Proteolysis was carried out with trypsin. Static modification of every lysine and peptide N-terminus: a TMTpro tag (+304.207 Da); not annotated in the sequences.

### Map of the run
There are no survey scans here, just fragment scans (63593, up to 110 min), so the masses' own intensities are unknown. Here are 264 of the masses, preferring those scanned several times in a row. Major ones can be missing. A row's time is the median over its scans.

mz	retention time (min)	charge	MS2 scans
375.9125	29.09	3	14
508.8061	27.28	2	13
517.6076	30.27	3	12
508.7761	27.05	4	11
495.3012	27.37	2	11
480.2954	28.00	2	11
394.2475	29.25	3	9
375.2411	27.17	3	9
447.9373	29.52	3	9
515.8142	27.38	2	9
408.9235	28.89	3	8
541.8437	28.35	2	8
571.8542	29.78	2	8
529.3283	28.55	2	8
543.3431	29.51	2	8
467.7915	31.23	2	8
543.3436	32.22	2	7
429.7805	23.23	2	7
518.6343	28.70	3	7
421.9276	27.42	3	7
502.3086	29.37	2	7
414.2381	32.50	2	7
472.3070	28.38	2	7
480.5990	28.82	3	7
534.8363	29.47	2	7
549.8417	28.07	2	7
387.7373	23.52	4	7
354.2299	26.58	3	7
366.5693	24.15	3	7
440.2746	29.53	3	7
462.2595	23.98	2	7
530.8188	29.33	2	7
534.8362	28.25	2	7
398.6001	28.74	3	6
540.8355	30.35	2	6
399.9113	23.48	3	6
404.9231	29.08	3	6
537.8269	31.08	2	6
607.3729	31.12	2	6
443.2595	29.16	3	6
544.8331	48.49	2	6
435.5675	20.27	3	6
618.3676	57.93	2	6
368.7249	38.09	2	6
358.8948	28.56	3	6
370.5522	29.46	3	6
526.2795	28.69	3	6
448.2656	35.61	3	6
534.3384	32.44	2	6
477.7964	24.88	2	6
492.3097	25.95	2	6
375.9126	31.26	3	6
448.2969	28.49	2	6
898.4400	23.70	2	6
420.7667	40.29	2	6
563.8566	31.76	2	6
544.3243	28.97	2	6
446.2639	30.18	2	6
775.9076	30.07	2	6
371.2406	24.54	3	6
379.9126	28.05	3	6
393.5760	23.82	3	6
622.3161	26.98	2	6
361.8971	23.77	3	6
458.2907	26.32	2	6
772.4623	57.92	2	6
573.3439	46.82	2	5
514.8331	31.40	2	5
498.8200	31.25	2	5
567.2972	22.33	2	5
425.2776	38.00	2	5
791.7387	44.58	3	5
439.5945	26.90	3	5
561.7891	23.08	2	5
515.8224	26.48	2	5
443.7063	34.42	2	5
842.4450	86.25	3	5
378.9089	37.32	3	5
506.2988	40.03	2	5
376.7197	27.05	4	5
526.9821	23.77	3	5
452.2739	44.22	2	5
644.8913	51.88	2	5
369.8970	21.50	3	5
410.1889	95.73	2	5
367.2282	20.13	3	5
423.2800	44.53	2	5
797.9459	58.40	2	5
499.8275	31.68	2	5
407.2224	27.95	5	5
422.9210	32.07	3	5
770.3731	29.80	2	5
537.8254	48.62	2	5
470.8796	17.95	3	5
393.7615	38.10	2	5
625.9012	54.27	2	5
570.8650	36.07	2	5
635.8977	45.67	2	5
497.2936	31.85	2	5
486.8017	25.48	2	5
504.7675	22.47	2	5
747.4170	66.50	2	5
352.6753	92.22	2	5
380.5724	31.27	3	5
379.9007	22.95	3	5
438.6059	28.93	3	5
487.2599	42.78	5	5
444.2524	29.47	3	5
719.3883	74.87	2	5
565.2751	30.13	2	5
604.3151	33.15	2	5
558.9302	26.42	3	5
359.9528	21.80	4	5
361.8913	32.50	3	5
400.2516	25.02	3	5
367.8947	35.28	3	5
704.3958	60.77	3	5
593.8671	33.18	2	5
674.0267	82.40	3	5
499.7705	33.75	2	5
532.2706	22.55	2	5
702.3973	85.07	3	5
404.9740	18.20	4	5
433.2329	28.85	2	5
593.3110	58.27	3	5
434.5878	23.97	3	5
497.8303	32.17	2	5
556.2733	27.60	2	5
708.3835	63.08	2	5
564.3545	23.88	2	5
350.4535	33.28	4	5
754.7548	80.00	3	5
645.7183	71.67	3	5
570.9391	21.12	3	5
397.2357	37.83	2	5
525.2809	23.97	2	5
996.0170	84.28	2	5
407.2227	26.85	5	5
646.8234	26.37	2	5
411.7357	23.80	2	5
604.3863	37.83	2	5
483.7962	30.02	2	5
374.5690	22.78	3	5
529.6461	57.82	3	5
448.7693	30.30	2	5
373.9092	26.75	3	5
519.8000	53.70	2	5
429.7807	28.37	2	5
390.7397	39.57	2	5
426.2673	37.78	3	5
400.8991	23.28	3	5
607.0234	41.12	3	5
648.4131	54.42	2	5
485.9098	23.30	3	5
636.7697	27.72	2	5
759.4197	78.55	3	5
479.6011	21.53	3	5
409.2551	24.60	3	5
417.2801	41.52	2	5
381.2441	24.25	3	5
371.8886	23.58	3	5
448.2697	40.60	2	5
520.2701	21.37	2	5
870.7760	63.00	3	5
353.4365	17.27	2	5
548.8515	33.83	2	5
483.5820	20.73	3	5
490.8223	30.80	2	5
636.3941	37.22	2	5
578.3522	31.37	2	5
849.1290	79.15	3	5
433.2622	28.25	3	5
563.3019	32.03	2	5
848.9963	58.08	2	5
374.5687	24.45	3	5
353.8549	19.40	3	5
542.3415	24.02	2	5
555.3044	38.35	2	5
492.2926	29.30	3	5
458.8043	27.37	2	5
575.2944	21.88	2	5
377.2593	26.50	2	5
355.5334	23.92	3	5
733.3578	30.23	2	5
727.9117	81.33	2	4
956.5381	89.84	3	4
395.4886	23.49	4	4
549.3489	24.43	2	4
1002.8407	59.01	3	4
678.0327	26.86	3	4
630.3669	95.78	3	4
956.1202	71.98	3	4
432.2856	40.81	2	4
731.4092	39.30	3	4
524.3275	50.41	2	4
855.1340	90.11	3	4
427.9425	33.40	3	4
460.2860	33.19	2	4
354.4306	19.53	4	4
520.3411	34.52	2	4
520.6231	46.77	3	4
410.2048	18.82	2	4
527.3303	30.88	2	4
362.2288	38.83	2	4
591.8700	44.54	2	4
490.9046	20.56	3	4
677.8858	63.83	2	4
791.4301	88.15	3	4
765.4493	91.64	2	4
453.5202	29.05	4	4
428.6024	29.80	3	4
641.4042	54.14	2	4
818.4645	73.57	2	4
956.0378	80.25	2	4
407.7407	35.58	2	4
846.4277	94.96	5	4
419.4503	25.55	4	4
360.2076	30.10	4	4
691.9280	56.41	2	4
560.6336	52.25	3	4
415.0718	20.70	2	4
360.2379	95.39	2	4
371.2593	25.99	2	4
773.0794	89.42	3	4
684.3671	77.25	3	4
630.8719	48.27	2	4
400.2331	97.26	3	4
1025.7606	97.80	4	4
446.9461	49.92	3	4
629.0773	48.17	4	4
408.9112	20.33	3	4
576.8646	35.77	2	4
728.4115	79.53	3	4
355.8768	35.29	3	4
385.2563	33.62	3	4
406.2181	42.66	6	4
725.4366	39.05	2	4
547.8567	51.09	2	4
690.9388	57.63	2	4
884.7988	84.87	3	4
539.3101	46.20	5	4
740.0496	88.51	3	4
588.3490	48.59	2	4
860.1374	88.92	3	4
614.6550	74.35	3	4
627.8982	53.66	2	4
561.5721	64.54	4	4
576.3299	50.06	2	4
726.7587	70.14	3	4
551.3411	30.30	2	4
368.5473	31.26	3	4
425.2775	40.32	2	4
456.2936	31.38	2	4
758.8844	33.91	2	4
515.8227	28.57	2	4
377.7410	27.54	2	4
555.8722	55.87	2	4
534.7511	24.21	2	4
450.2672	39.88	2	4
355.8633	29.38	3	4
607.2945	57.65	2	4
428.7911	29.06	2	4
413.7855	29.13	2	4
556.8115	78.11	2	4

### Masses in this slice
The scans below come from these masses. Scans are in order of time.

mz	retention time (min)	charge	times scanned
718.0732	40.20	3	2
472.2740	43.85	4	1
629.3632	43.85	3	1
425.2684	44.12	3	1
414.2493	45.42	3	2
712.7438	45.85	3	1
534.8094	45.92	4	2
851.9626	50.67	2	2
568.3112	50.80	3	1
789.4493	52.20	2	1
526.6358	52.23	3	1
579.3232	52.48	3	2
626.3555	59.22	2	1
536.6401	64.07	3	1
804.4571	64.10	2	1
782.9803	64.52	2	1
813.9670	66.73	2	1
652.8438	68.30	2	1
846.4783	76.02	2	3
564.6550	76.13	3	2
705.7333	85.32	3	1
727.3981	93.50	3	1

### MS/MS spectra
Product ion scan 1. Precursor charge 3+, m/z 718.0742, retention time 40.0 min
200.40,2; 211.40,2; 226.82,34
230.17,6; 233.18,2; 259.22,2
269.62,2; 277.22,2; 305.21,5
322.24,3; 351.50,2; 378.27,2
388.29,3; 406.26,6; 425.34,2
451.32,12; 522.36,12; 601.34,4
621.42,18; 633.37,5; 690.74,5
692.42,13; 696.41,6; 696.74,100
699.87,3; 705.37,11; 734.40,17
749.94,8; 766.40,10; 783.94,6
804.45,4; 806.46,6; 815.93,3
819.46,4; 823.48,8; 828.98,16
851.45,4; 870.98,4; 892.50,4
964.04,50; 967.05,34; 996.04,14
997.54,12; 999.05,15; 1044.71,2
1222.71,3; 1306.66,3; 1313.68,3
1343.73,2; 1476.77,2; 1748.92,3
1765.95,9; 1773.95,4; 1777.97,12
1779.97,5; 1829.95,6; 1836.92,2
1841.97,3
Peak assignments: 451.32 y1 +K | 522.36 y2 +A | 621.42 y3 +V | 823.48 y5 +SD | 692.42 y7++ +KQ | 749.94 y8++ +D | 406.26 b1 +T | 601.34 b5++ | 766.40 b8++ +QSD | 815.93 b9++ +V | 851.45 b10++ +A | 806.46 y5-NH3 | 705.37 b4-CH4SO | 378.27 a1 | 696.74 parent-CH4SO+++ | 305.21 intact tag
Candidate: TM(+15.99)TDKQSDVAK
Confidence: 0.99

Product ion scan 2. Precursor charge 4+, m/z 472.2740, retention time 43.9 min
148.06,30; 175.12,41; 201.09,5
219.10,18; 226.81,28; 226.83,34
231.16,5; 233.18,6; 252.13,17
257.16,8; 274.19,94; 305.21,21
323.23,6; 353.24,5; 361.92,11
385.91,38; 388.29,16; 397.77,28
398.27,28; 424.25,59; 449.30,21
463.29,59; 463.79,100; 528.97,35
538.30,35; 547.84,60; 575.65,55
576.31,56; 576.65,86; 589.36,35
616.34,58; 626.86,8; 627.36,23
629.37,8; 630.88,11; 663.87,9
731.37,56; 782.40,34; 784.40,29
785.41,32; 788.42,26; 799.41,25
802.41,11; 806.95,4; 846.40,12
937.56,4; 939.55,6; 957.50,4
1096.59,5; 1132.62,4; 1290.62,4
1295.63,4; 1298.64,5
Peak assignments: 175.12 y1 +R | 274.19 y2 +V | 616.34 y5 +VNE | 731.37 y6 +D | 846.40 y7 +D | 231.16 b1++ +R | 385.91 b4+++ +FKD | 424.25 b5+++ +D | 806.95 b8++ +VNE | 538.30 b8+++ | 257.16 y2-NH3 | 627.36 b5-NH3++ | 305.21 intact tag
Candidate: RFKDDVNEVR
Confidence: 0.98

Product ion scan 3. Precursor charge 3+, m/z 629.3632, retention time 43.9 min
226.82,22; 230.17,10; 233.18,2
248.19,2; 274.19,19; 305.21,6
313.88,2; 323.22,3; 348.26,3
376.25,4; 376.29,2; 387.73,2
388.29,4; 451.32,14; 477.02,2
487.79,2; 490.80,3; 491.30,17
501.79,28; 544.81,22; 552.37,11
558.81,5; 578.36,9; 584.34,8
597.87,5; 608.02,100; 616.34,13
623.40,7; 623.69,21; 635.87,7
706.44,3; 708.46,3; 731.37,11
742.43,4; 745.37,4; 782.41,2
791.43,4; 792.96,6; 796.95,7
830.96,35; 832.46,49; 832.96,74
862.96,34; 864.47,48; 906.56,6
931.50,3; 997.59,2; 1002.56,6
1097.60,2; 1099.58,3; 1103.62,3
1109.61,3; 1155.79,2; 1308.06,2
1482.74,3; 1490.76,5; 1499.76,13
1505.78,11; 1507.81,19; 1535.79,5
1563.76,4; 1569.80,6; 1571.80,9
The same neutral mass as scan 2, at another charge and at about the same time. Recurring here: scan 2's y2, y5 and y6.
Peak assignments: 274.19 y2 +VR | 616.34 y5 +VNE | 731.37 y6 +D | 578.36 b4++ | 635.87 b5++ +D | 742.43 b7++ +VN | 623.69 parent-NH3+++ | 305.21 intact tag
Candidate: RFKDDVNEVR
Confidence: 0.90

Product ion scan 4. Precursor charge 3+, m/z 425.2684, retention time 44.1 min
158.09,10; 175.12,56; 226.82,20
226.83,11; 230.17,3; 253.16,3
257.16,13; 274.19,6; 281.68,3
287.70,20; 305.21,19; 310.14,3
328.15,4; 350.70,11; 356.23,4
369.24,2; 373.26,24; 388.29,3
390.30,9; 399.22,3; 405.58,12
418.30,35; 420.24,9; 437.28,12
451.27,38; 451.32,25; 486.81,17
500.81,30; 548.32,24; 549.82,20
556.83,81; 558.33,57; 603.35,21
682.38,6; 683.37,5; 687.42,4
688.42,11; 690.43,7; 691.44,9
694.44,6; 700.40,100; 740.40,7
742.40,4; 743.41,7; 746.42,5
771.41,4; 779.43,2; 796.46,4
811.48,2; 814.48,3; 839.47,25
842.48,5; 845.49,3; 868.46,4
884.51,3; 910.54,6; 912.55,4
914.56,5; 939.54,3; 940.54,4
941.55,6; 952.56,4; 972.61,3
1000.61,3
Peak assignments: 175.12 y1 +R | 274.19 y2 +V | 373.26 y3 +V | 603.35 y5 +TE | 700.40 y6 +P | 350.70 y6++ | 418.30 b1 +L | 287.70 b2++ +R | 451.27 b5++ +PTE | 1000.61 b6 +V | 500.81 b6++ | 158.09 y1-NH3 | 257.16 y2-NH3 | 356.23 y3-NH3 | 682.38 y6-H2O | 683.37 y6-NH3 | 839.47 y7-NH3 | 420.24 y7-NH3++ | 884.51 b5-NH3 | 390.30 a1 | 310.14 internal PTE-H2O | 328.15 internal PTE | 305.21 intact tag
Candidate: LRPTEVVR
Confidence: 0.99

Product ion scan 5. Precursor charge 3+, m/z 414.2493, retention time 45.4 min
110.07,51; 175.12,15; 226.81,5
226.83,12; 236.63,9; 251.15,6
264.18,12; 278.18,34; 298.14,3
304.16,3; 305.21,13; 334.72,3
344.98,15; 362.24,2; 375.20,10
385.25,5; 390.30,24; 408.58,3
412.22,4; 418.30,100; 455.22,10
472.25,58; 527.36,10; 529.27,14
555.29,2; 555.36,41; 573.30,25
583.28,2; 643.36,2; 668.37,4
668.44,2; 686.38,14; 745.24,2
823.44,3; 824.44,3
Peak assignments: 175.12 y1 +R | 304.16 y2 +E | 375.20 y3 +A | 472.25 y4 +P | 236.63 y4++ | 573.30 y5 +T | 686.38 y6 +L | 823.44 y7 +H | 412.22 y7++ | 418.30 b1 +I | 555.36 b2 +H | 278.18 b2++ | 668.44 b3 +L | 334.72 b3++ | 385.25 b4++ +T | 455.22 y4-NH3 | 668.37 y6-H2O | 390.30 a1 | 527.36 a2 | 251.15 internal HL | 298.14 internal PAE | 110.07 immonium H | 305.21 intact tag
Candidate: IHLTPAER
Confidence: 0.99

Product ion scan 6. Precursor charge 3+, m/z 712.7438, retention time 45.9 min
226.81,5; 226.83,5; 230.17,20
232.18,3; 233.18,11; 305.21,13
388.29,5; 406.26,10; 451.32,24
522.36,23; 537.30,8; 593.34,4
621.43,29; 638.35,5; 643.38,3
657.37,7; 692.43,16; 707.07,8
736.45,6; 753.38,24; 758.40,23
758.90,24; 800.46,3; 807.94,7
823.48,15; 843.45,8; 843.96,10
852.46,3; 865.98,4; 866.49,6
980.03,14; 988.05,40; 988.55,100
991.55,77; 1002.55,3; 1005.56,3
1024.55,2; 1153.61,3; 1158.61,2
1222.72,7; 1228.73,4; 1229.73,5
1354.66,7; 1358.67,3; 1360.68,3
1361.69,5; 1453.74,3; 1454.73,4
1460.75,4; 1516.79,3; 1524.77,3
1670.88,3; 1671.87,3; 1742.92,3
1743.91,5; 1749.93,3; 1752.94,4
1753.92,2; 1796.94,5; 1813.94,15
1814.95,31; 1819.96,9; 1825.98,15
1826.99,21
Compared with scan 1, the neutral mass is about 15.99 Da lighter. Shared peaks include that scan's b1, y1, y2, y3, y5 and y7++. Moved by the same mass, divided by the ion's charge: scan 1's b5++ to 593.34, b8++ to 758.40, b9++ to 807.94, b10++ to 843.45.
Peak assignments: 451.32 y1 +K | 522.36 y2 +A | 621.43 y3 +V | 736.45 y4 +D | 823.48 y5 +S | 692.43 y7++ +KQ | 800.46 y9++ +TD | 865.98 y10++ +M | 406.26 b1 +T | 537.30 b2 +M | 638.35 b3 +T | 753.38 b4 +D | 593.34 b5++ +K | 657.37 b6++ +Q | 758.40 b8++ +SD | 807.94 b9++ +V | 843.45 b10++ +A | 707.07 parent-NH3+++ | 305.21 intact tag | 758.90 b8++ isotope | 843.96 b10++ isotope | 866.49 y10++ isotope
Candidate: TMTDKQSDVAK
Confidence: 0.99

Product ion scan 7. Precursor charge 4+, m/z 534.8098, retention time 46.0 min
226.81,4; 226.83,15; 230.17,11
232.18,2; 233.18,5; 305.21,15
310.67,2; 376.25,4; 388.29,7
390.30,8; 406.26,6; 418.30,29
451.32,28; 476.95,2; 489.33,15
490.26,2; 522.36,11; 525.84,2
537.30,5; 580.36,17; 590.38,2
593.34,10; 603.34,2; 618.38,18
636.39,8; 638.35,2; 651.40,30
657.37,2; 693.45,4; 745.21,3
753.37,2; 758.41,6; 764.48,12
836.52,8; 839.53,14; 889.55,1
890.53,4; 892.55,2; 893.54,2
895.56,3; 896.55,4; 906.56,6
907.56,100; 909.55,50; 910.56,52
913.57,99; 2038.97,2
The same neutral mass as scan 6, at another charge and at about the same time. Shared peaks include that scan's b2, b3, b4, b5++, b6++, b8++, y1 and y2.
Peak assignments: 451.32 y1 +K | 522.36 y2 +A | 406.26 b1 +T | 537.30 b2 +M | 638.35 b3 +T | 753.37 b4 +D | 593.34 b5++ +K | 657.37 b6++ +Q | 758.41 b8++ +SD | 305.21 intact tag
Candidate: TMTDKQSDVAK
Confidence: 0.90

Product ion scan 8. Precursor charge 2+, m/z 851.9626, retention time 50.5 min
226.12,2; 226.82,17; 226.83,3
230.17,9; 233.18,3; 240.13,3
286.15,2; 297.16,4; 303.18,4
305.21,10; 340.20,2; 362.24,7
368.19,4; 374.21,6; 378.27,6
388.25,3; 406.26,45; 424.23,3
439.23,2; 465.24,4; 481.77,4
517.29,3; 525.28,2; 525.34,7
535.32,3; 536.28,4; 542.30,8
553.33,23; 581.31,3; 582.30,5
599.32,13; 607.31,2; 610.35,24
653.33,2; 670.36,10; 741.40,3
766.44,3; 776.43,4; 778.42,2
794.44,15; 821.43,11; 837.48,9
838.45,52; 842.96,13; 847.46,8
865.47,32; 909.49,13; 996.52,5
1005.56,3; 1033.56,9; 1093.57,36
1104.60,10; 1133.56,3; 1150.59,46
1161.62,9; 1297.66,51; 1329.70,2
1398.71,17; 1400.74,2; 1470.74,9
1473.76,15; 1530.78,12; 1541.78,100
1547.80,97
Peak assignments: 303.18 y3 +AGR | 374.21 y4 +A | 542.30 y6 +PA | 599.32 y7 +G | 670.36 y8 +A | 741.40 y9 +A | 838.45 y10 +P | 909.49 y11 +A | 996.52 y12 +S | 1093.57 y13 +P | 1150.59 y14 +G | 1297.66 y15 +F | 406.26 b1 +T | 553.33 b2 +F | 610.35 b3 +G | 794.44 b5 +PS | 865.47 b6 +A | 1033.56 b8 +PA | 1104.60 b9 +A | 1161.62 b10 +G | 1400.74 b13 +PAA | 286.15 y3-NH3 | 525.28 y6-NH3 | 582.30 y7-NH3 | 653.33 y8-NH3 | 821.43 y10-NH3 | 1133.56 y14-NH3 | 535.32 b2-H2O | 776.43 b5-H2O | 847.46 b6-H2O | 378.27 a1 | 525.34 a2 | 766.44 a5 | 837.48 a6 | 1005.56 a8 | 842.96 parent-H2O++ | 226.12 internal AGP | 240.13 internal APA | 297.16 internal PAAG | 368.19 internal PAAAG | 465.24 internal PAAGPA | 305.21 intact tag
Candidate: TFGPSAPAAGPAAAGR
Confidence: 0.99

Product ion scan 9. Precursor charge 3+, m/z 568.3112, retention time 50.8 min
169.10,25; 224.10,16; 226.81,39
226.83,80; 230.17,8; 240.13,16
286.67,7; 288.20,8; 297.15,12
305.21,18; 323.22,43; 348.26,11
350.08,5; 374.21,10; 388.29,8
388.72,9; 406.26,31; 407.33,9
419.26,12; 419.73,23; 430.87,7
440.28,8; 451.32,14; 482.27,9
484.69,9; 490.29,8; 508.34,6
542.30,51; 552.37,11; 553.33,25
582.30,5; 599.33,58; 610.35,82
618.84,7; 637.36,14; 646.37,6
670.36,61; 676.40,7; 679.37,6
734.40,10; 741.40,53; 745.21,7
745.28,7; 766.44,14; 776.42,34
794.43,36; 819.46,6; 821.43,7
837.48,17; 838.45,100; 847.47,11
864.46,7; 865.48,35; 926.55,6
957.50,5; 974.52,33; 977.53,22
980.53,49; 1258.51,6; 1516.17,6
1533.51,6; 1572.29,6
The same neutral mass as scan 8, at another charge and at about the same time. The peaks in common include scan 8's b5, b6, y4, y6, y7, y8, y9 and y10.
Peak assignments: 374.21 y4 | 542.30 y6 +PA | 599.33 y7 +G | 670.36 y8 +A | 741.40 y9 +A | 838.45 y10 +P | 419.73 y10++ | 406.26 b1 +T | 553.33 b2 +F | 610.35 b3 +G | 794.43 b5 +PS | 865.48 b6 +A | 582.30 y7-NH3 | 821.43 y10-NH3 | 776.42 b5-H2O | 847.47 b6-H2O | 766.44 a5 | 837.48 a6 | 169.10 internal AP | 240.13 internal APA | 297.15 internal PAAG | 305.21 intact tag
Candidate: TFGPSAPAAGPAAAGR
Confidence: 0.99

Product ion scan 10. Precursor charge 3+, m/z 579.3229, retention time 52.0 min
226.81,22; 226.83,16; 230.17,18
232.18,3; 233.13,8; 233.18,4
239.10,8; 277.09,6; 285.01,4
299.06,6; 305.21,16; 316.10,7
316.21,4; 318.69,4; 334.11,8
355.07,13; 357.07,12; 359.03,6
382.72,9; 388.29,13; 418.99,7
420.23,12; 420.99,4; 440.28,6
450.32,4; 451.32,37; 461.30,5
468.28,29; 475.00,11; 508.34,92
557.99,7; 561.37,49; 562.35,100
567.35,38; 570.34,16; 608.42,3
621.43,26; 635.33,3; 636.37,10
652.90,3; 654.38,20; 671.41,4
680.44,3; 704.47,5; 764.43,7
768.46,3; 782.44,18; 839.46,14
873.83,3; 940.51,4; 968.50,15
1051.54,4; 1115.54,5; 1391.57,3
Peak assignments: 451.32 y1 +K | 508.34 y2 +G | 621.43 y3 +I | 768.46 y4 +M(+15.99) | 468.28 b1 +Y | 567.35 b2 +V | 654.38 b3 +S | 782.44 b4 +Q | 839.46 b5 +G | 968.50 b6 +E | 1115.54 b7 +M(+15.99) | 704.47 y4-CH4SO | 636.37 b3-H2O | 764.43 b4-H2O | 1051.54 b7-CH4SO | 440.28 a1 | 557.99 parent-CH4SO+++ | 277.09 internal EM(+15.99) | 316.10 internal GEM(+15.99)-H2O | 334.11 internal GEM(+15.99) | 305.21 intact tag
Candidate: YVSQGEM(+15.99)IGK
Confidence: 0.99

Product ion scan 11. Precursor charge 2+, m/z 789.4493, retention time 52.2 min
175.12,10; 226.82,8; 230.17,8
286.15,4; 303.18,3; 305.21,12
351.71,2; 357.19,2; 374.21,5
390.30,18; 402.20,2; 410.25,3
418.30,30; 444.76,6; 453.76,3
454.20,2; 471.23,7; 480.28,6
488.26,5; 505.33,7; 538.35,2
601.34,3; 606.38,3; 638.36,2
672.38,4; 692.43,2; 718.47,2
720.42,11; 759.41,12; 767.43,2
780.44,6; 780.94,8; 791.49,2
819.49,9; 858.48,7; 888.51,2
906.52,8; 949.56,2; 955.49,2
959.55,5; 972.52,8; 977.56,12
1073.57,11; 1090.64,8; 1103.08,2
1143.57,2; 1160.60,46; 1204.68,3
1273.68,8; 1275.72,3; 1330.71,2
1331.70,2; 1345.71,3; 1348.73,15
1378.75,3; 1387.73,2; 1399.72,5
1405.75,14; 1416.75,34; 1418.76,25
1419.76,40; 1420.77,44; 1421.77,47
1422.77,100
Peak assignments: 175.12 y1 +R | 303.18 y2 +Q | 374.21 y3 +A | 488.26 y4 +N | 601.34 y5 +I | 672.38 y6 +A | 759.41 y7 +S | 858.48 y8 +V | 972.52 y9 +N | 1073.57 y10 +T | 1160.60 y11 +S | 418.30 b1 +I | 505.33 b2 +S | 606.38 b3 +T | 720.42 b4 +N | 819.49 b5 +V | 906.52 b6 +S | 977.56 b7 +A | 1090.64 b8 +I | 1204.68 b9 +N | 1275.72 b10 +A | 286.15 y2-NH3 | 357.19 y3-NH3 | 471.23 y4-NH3 | 955.49 y9-NH3 | 1143.57 y11-NH3 | 888.51 b6-H2O | 959.55 b7-H2O | 390.30 a1 | 692.43 a4 | 791.49 a5 | 949.56 a7 | 780.44 parent-H2O++ | 780.94 parent-NH3++ | 402.20 internal STNV | 305.21 intact tag
Candidate: ISTNVSAINAQR
Confidence: 0.99

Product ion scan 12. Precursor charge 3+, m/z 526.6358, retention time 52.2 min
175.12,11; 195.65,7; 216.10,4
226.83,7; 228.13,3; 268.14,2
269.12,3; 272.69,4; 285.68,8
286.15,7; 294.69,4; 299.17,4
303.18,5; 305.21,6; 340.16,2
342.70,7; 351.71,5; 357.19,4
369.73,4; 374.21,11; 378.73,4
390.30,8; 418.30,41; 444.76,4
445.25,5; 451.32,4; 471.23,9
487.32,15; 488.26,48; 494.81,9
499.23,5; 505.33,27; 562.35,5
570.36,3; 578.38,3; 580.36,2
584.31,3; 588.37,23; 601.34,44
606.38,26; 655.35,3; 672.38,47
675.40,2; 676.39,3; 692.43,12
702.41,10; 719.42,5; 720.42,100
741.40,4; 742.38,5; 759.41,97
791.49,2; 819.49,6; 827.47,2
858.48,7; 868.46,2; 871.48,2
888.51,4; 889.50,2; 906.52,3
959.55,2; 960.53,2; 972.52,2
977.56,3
Same neutral mass as scan 11, at another charge and at about the same time. The peaks in common include that scan's y2, y3, y4, y5, y6, y7, y8 and y9.
Peak assignments: 175.12 y1 +R | 303.18 y2 +Q | 374.21 y3 +A | 488.26 y4 +N | 601.34 y5 +I | 672.38 y6 +A | 759.41 y7 +S | 858.48 y8 +V | 972.52 y9 +N | 418.30 b1 +I | 505.33 b2 +S | 606.38 b3 +T | 720.42 b4 +N | 819.49 b5 +V | 906.52 b6 +S | 977.56 b7 +A | 286.15 y2-NH3 | 357.19 y3-NH3 | 471.23 y4-NH3 | 584.31 y5-NH3 | 655.35 y6-NH3 | 741.40 y7-H2O | 742.38 y7-NH3 | 487.32 b2-H2O | 588.37 b3-H2O | 702.41 b4-H2O | 888.51 b6-H2O | 889.50 b6-NH3 | 959.55 b7-H2O | 960.53 b7-NH3 | 390.30 a1 | 578.38 a3 | 692.43 a4 | 791.49 a5 | 216.10 internal TN | 228.13 internal IN | 299.17 internal AIN | 305.21 intact tag
Candidate: ISTNVSAINAQR
Confidence: 0.99

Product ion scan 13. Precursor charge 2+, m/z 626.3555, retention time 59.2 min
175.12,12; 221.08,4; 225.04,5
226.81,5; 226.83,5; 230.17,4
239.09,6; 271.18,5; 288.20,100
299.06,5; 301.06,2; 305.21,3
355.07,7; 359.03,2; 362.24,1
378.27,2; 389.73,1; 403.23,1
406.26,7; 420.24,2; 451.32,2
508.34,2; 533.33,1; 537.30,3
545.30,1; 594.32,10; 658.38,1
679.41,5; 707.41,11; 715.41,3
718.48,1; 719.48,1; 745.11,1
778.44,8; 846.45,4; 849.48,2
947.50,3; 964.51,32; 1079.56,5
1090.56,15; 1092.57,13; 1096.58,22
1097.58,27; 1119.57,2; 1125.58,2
Peak assignments: 175.12 y1 +R | 288.20 y2 +I | 403.23 y3 +D | 545.30 y5 +AA | 658.38 y6 +I | 715.41 y7 +G | 846.45 y8 +M | 406.26 b1 +T | 537.30 b2 +M | 594.32 b3 +G | 707.41 b4 +I | 778.44 b5 +A | 849.48 b6 +A | 964.51 b7 +D | 271.18 y2-NH3 | 378.27 a1 | 679.41 a4 | 305.21 intact tag
Candidate: TMGIAADIR
Confidence: 0.99

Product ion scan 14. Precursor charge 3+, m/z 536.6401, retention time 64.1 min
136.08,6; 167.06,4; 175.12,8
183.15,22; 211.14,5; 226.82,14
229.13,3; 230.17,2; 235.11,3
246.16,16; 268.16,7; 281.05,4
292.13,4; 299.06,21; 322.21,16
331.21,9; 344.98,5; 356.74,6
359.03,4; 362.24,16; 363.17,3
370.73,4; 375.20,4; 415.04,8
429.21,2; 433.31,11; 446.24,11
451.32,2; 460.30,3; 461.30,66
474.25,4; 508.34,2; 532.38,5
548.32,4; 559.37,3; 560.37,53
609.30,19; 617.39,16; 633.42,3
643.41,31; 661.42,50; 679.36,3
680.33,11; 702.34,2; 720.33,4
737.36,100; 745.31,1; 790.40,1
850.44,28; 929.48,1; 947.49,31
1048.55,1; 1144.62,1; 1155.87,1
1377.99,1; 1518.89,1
Peak assignments: 175.12 y1 +R | 246.16 y2 +A | 375.20 y3 +E | 446.24 y4 +A | 609.30 y5 +Y | 680.33 y6 +A | 737.36 y7 +G | 850.44 y8 +I | 947.49 y9 +P | 474.25 y9++ | 1048.55 y10 +T | 362.24 b1 +G | 461.30 b2 +V | 560.37 b3 +V | 661.42 b4 +T | 229.13 y2-NH3 | 429.21 y4-NH3 | 720.33 y7-NH3 | 929.48 y9-H2O | 643.41 b4-H2O | 433.31 a2 | 532.38 a3 | 633.42 a4 | 183.15 internal PI-CO | 211.14 internal PI | 235.11 internal AY | 268.16 internal PIG | 292.13 internal GAY | 363.17 internal GAYA | 136.08 immonium Y
Candidate: GVVTPIGAYAEAR
Confidence: 0.99

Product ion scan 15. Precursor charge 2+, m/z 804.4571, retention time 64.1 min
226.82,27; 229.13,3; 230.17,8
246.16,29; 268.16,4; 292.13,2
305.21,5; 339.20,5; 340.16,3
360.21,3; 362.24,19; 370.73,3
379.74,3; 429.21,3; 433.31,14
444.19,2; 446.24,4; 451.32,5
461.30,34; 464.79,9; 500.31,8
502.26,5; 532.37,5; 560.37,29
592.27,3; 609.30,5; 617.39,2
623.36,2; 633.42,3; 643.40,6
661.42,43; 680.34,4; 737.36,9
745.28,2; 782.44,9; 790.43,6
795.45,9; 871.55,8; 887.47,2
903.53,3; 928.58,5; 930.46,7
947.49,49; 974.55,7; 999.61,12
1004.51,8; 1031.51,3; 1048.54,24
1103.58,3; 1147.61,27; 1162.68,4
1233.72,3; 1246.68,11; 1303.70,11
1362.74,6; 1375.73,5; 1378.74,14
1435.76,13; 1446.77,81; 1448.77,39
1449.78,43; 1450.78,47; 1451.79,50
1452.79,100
The same neutral mass as scan 14, at another charge and at about the same time. The peaks in common include that scan's b4, y2, y4, y5, y6, y7, y9 and y10.
Peak assignments: 246.16 y2 +AR | 446.24 y4 +AE | 609.30 y5 +Y | 680.34 y6 +A | 737.36 y7 +G | 947.49 y9 +PI | 1048.54 y10 +T | 1147.61 y11 +V | 1246.68 y12 +V | 362.24 b1 +G | 461.30 b2 +V | 560.37 b3 +V | 661.42 b4 +T | 871.55 b6 +PI | 928.58 b7 +G | 999.61 b8 +A | 1162.68 b9 +Y | 1233.72 b10 +A | 1362.74 b11 +E | 229.13 y2-NH3 | 429.21 y4-NH3 | 592.27 y5-NH3 | 930.46 y9-NH3 | 1031.51 y10-NH3 | 643.40 b4-H2O | 433.31 a2 | 532.37 a3 | 633.42 a4 | 795.45 parent-H2O++ | 268.16 internal PIG | 292.13 internal GAY | 339.20 internal PIGA | 502.26 internal PIGAY | 305.21 intact tag
Candidate: GVVTPIGAYAEAR
Confidence: 0.99

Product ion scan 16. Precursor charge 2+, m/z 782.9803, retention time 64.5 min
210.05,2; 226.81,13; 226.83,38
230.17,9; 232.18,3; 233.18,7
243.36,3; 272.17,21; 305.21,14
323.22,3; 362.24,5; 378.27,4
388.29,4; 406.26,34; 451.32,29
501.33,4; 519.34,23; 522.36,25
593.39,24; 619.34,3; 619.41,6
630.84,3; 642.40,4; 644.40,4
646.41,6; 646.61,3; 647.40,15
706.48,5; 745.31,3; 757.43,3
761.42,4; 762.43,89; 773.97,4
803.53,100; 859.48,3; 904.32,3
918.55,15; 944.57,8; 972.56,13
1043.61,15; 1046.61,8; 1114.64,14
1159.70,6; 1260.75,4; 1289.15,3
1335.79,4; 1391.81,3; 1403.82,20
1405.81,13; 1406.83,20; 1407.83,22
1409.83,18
Peak assignments: 451.32 y1 +K | 522.36 y2 +A | 593.39 y3 +A | 706.48 y4 +L | 803.53 y5 +P | 918.55 y6 +D | 1046.61 y7 +Q | 1159.70 y8 +I | 406.26 b1 +T | 519.34 b2 +I | 647.40 b3 +Q | 762.43 b4 +D | 859.48 b5 +P | 972.56 b6 +L | 1043.61 b7 +A | 1114.64 b8 +A | 501.33 b2-H2O | 378.27 a1 | 619.41 a3 | 944.57 a6 | 773.97 parent-H2O++ | 305.21 intact tag
Candidate: TIQDPLAAK
Confidence: 0.99

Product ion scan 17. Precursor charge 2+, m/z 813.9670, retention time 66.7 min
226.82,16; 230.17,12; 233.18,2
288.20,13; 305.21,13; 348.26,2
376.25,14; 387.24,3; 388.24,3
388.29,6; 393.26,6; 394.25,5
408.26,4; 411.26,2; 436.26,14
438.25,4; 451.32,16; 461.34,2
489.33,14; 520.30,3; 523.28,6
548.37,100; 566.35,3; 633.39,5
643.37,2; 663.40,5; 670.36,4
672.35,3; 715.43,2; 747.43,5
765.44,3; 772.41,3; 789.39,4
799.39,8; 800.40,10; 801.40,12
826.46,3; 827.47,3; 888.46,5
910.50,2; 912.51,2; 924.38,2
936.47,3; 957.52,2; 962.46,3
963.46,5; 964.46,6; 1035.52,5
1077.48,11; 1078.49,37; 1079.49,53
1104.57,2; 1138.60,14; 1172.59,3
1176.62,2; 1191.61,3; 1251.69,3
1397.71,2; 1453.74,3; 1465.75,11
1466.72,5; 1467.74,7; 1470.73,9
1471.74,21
Peak assignments: 451.32 y1 +K | 566.35 y2 +D | 765.44 y4 +AQ | 912.51 y5 +F | 1138.60 y7 +PE | 1251.69 y8 +L | 376.25 b1 +A | 489.33 b2 +L | 715.43 b4 +PE | 1176.62 b8 | 747.43 y4-H2O | 348.26 a1 | 461.34 a2 | 305.21 intact tag
Candidate: ALPEFAQDK
Confidence: 0.90
Apparently also in the isolation window: TNLNYQQTHFVMSAPDIR/3 at m/z 813.75, with 288.20 y2 | 520.30 b2 | 633.39 b3 | 789.39 y7 | 888.46 y8 | 910.50 b5 | 1172.59 y10

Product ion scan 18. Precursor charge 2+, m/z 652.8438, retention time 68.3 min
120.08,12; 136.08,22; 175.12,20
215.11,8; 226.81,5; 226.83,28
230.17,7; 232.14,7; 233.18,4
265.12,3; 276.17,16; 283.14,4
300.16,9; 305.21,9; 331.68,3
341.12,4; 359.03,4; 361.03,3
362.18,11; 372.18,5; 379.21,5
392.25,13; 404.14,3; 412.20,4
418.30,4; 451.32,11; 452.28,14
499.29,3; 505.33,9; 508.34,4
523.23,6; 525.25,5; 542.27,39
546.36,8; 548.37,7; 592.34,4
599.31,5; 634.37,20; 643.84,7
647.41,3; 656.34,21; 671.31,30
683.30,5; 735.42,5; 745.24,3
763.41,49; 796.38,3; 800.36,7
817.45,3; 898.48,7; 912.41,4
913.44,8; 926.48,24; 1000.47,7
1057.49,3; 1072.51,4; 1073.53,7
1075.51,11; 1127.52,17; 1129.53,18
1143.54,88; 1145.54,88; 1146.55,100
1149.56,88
Peak assignments: 175.12 y1 +R | 232.14 y2 +G | 379.21 y3 +F | 542.27 y4 +Y | 671.31 y5 +Q(+0.98) | 800.36 y6 +E | 913.44 y7 +L | 392.25 b1 +S | 505.33 b2 +L | 634.37 b3 +E | 763.41 b4 +Q(+0.98) | 926.48 b5 +Y | 215.11 y2-NH3 | 362.18 y3-NH3 | 525.25 y4-NH3 | 735.42 a4 | 898.48 a5 | 643.84 parent-H2O++ | 372.18 internal LEQ(+0.98) | 120.08 immonium F | 136.08 immonium Y | 305.21 intact tag
Candidate: SLEQ(+0.98)YFGR
Confidence: 0.99

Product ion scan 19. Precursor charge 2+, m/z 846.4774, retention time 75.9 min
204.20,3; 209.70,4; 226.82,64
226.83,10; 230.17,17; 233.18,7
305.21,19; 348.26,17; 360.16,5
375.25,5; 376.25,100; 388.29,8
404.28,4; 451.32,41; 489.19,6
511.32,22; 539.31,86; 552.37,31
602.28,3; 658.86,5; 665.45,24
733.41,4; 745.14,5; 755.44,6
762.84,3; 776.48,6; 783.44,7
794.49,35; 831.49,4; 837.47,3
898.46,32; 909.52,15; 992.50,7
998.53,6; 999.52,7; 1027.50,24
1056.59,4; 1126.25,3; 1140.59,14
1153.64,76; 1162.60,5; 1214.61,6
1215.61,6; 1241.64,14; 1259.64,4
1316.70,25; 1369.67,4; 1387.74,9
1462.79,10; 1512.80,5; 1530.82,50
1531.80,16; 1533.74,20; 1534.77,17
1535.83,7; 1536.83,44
Peak assignments: 451.32 y1 +K | 552.37 y2 +T | 665.45 y3 +L | 794.49 y4 +E | 909.52 y5 +D | 1056.59 y6 +F | 1153.64 y7 +P | 1316.70 y8 +Y | 658.86 y8++ | 376.25 b1 +A | 539.31 b2 +Y | 783.44 b4 +PF | 898.46 b5 +D | 1027.50 b6 +E | 1140.59 b7 +L | 1241.64 b8 +T | 776.48 y4-H2O | 348.26 a1 | 511.32 a2 | 755.44 a4 | 837.47 parent-H2O++ | 360.16 internal PFD | 489.19 internal PFDE | 602.28 internal PFDEL | 305.21 intact tag
Candidate: AYPFDELTK
Confidence: 0.99

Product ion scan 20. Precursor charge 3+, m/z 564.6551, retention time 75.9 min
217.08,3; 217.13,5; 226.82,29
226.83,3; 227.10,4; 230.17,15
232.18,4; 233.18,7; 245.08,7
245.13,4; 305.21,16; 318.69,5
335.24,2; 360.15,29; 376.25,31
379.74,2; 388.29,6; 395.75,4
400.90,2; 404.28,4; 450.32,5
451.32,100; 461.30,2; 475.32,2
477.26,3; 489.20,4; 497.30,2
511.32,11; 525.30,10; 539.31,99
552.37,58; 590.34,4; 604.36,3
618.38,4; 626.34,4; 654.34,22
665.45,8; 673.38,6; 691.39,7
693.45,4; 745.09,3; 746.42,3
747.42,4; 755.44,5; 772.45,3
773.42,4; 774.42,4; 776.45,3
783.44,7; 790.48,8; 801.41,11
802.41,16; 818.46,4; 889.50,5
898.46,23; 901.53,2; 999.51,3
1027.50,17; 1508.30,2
The same neutral mass as scan 19, at another charge and at about the same time. Recurring here: scan 19's b1, b2, b4, b5, b6, y1, y2 and y3.
Peak assignments: 451.32 y1 +K | 552.37 y2 +T | 665.45 y3 +L | 376.25 b1 +A | 539.31 b2 +Y | 783.44 b4 +PF | 898.46 b5 +D | 1027.50 b6 +E | 511.32 a2 | 755.44 a4 | 999.51 a6 | 217.08 internal DE-CO | 217.13 internal PF-CO | 245.08 internal DE | 245.13 internal PF | 360.15 internal PFD | 489.20 internal PFDE | 305.21 intact tag
Candidate: AYPFDELTK
Confidence: 0.99

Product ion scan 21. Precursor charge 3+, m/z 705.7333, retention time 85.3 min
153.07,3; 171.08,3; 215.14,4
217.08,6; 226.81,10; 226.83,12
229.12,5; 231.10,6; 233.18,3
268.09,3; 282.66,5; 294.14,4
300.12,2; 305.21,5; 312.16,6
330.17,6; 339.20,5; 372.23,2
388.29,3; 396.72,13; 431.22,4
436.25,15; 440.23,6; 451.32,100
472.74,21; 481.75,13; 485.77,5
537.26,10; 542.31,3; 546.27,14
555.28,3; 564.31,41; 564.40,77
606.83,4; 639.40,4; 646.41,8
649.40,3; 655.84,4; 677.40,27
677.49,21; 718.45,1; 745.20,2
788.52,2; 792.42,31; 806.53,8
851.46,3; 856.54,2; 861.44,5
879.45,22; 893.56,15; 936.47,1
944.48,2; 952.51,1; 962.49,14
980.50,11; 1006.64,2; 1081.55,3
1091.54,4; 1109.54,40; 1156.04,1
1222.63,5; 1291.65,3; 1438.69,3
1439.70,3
Peak assignments: 451.32 y1 +K | 564.40 y2 +I | 677.49 y3 +L | 806.53 y4 +E | 893.56 y5 +S | 1006.64 y6 +I | 436.25 b1 +M | 564.31 b2 +Q | 677.40 b3 +L | 792.42 b4 +N(+0.98) | 879.45 b5 +S | 980.50 b6 +T | 1109.54 b7 +E | 1222.63 b8 +I | 1438.69 b10 +SE | 788.52 y4-H2O | 861.44 b5-H2O | 962.49 b6-H2O | 1091.54 b7-H2O | 1291.65 b9-H2O | 649.40 a3 | 851.46 a5 | 952.51 a6 | 1081.55 a7 | 217.08 internal SE | 229.12 internal LN(+0.98) | 231.10 internal TE | 312.16 internal EIS-H2O | 330.17 internal EIS | 305.21 intact tag | 1439.70 b10 isotope
Candidate: MQLN(+0.98)STEISELIK
Confidence: 0.99

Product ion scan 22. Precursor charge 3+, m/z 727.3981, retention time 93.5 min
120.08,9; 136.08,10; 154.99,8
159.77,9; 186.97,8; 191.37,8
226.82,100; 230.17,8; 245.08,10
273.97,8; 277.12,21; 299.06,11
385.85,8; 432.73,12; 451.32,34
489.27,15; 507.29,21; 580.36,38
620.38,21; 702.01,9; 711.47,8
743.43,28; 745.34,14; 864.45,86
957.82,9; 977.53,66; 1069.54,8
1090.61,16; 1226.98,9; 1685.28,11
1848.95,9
Peak assignments: 451.32 y1 +K | 580.36 y2 +E | 743.43 y3 +Y | 507.29 b2 +AM | 620.38 b3 +I | 864.45 b5 +ED | 977.53 b6 +L | 1090.61 b7 +I | 245.08 internal ED | 277.12 internal FE | 120.08 immonium F | 136.08 immonium Y
Candidate: AMIEDLIFEAYEK
Confidence: 0.99

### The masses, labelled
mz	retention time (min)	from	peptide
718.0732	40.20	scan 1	TM(+15.99)TDKQSDVAK
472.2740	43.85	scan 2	RFKDDVNEVR
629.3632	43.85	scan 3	RFKDDVNEVR
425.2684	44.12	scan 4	LRPTEVVR
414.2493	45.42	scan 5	IHLTPAER
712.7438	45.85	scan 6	TMTDKQSDVAK
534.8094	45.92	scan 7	TMTDKQSDVAK
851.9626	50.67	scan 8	TFGPSAPAAGPAAAGR
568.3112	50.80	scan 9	TFGPSAPAAGPAAAGR
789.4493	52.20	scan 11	ISTNVSAINAQR
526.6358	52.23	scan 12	ISTNVSAINAQR
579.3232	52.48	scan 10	YVSQGEM(+15.99)IGK
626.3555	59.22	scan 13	TMGIAADIR
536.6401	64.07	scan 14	GVVTPIGAYAEAR
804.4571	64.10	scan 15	GVVTPIGAYAEAR
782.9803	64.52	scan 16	TIQDPLAAK
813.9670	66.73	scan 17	ALPEFAQDK
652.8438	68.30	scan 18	SLEQ(+0.98)YFGR
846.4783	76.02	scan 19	AYPFDELTK
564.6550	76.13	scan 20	AYPFDELTK
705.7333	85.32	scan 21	MQLN(+0.98)STEISELIK
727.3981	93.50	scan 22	AMIEDLIFEAYEK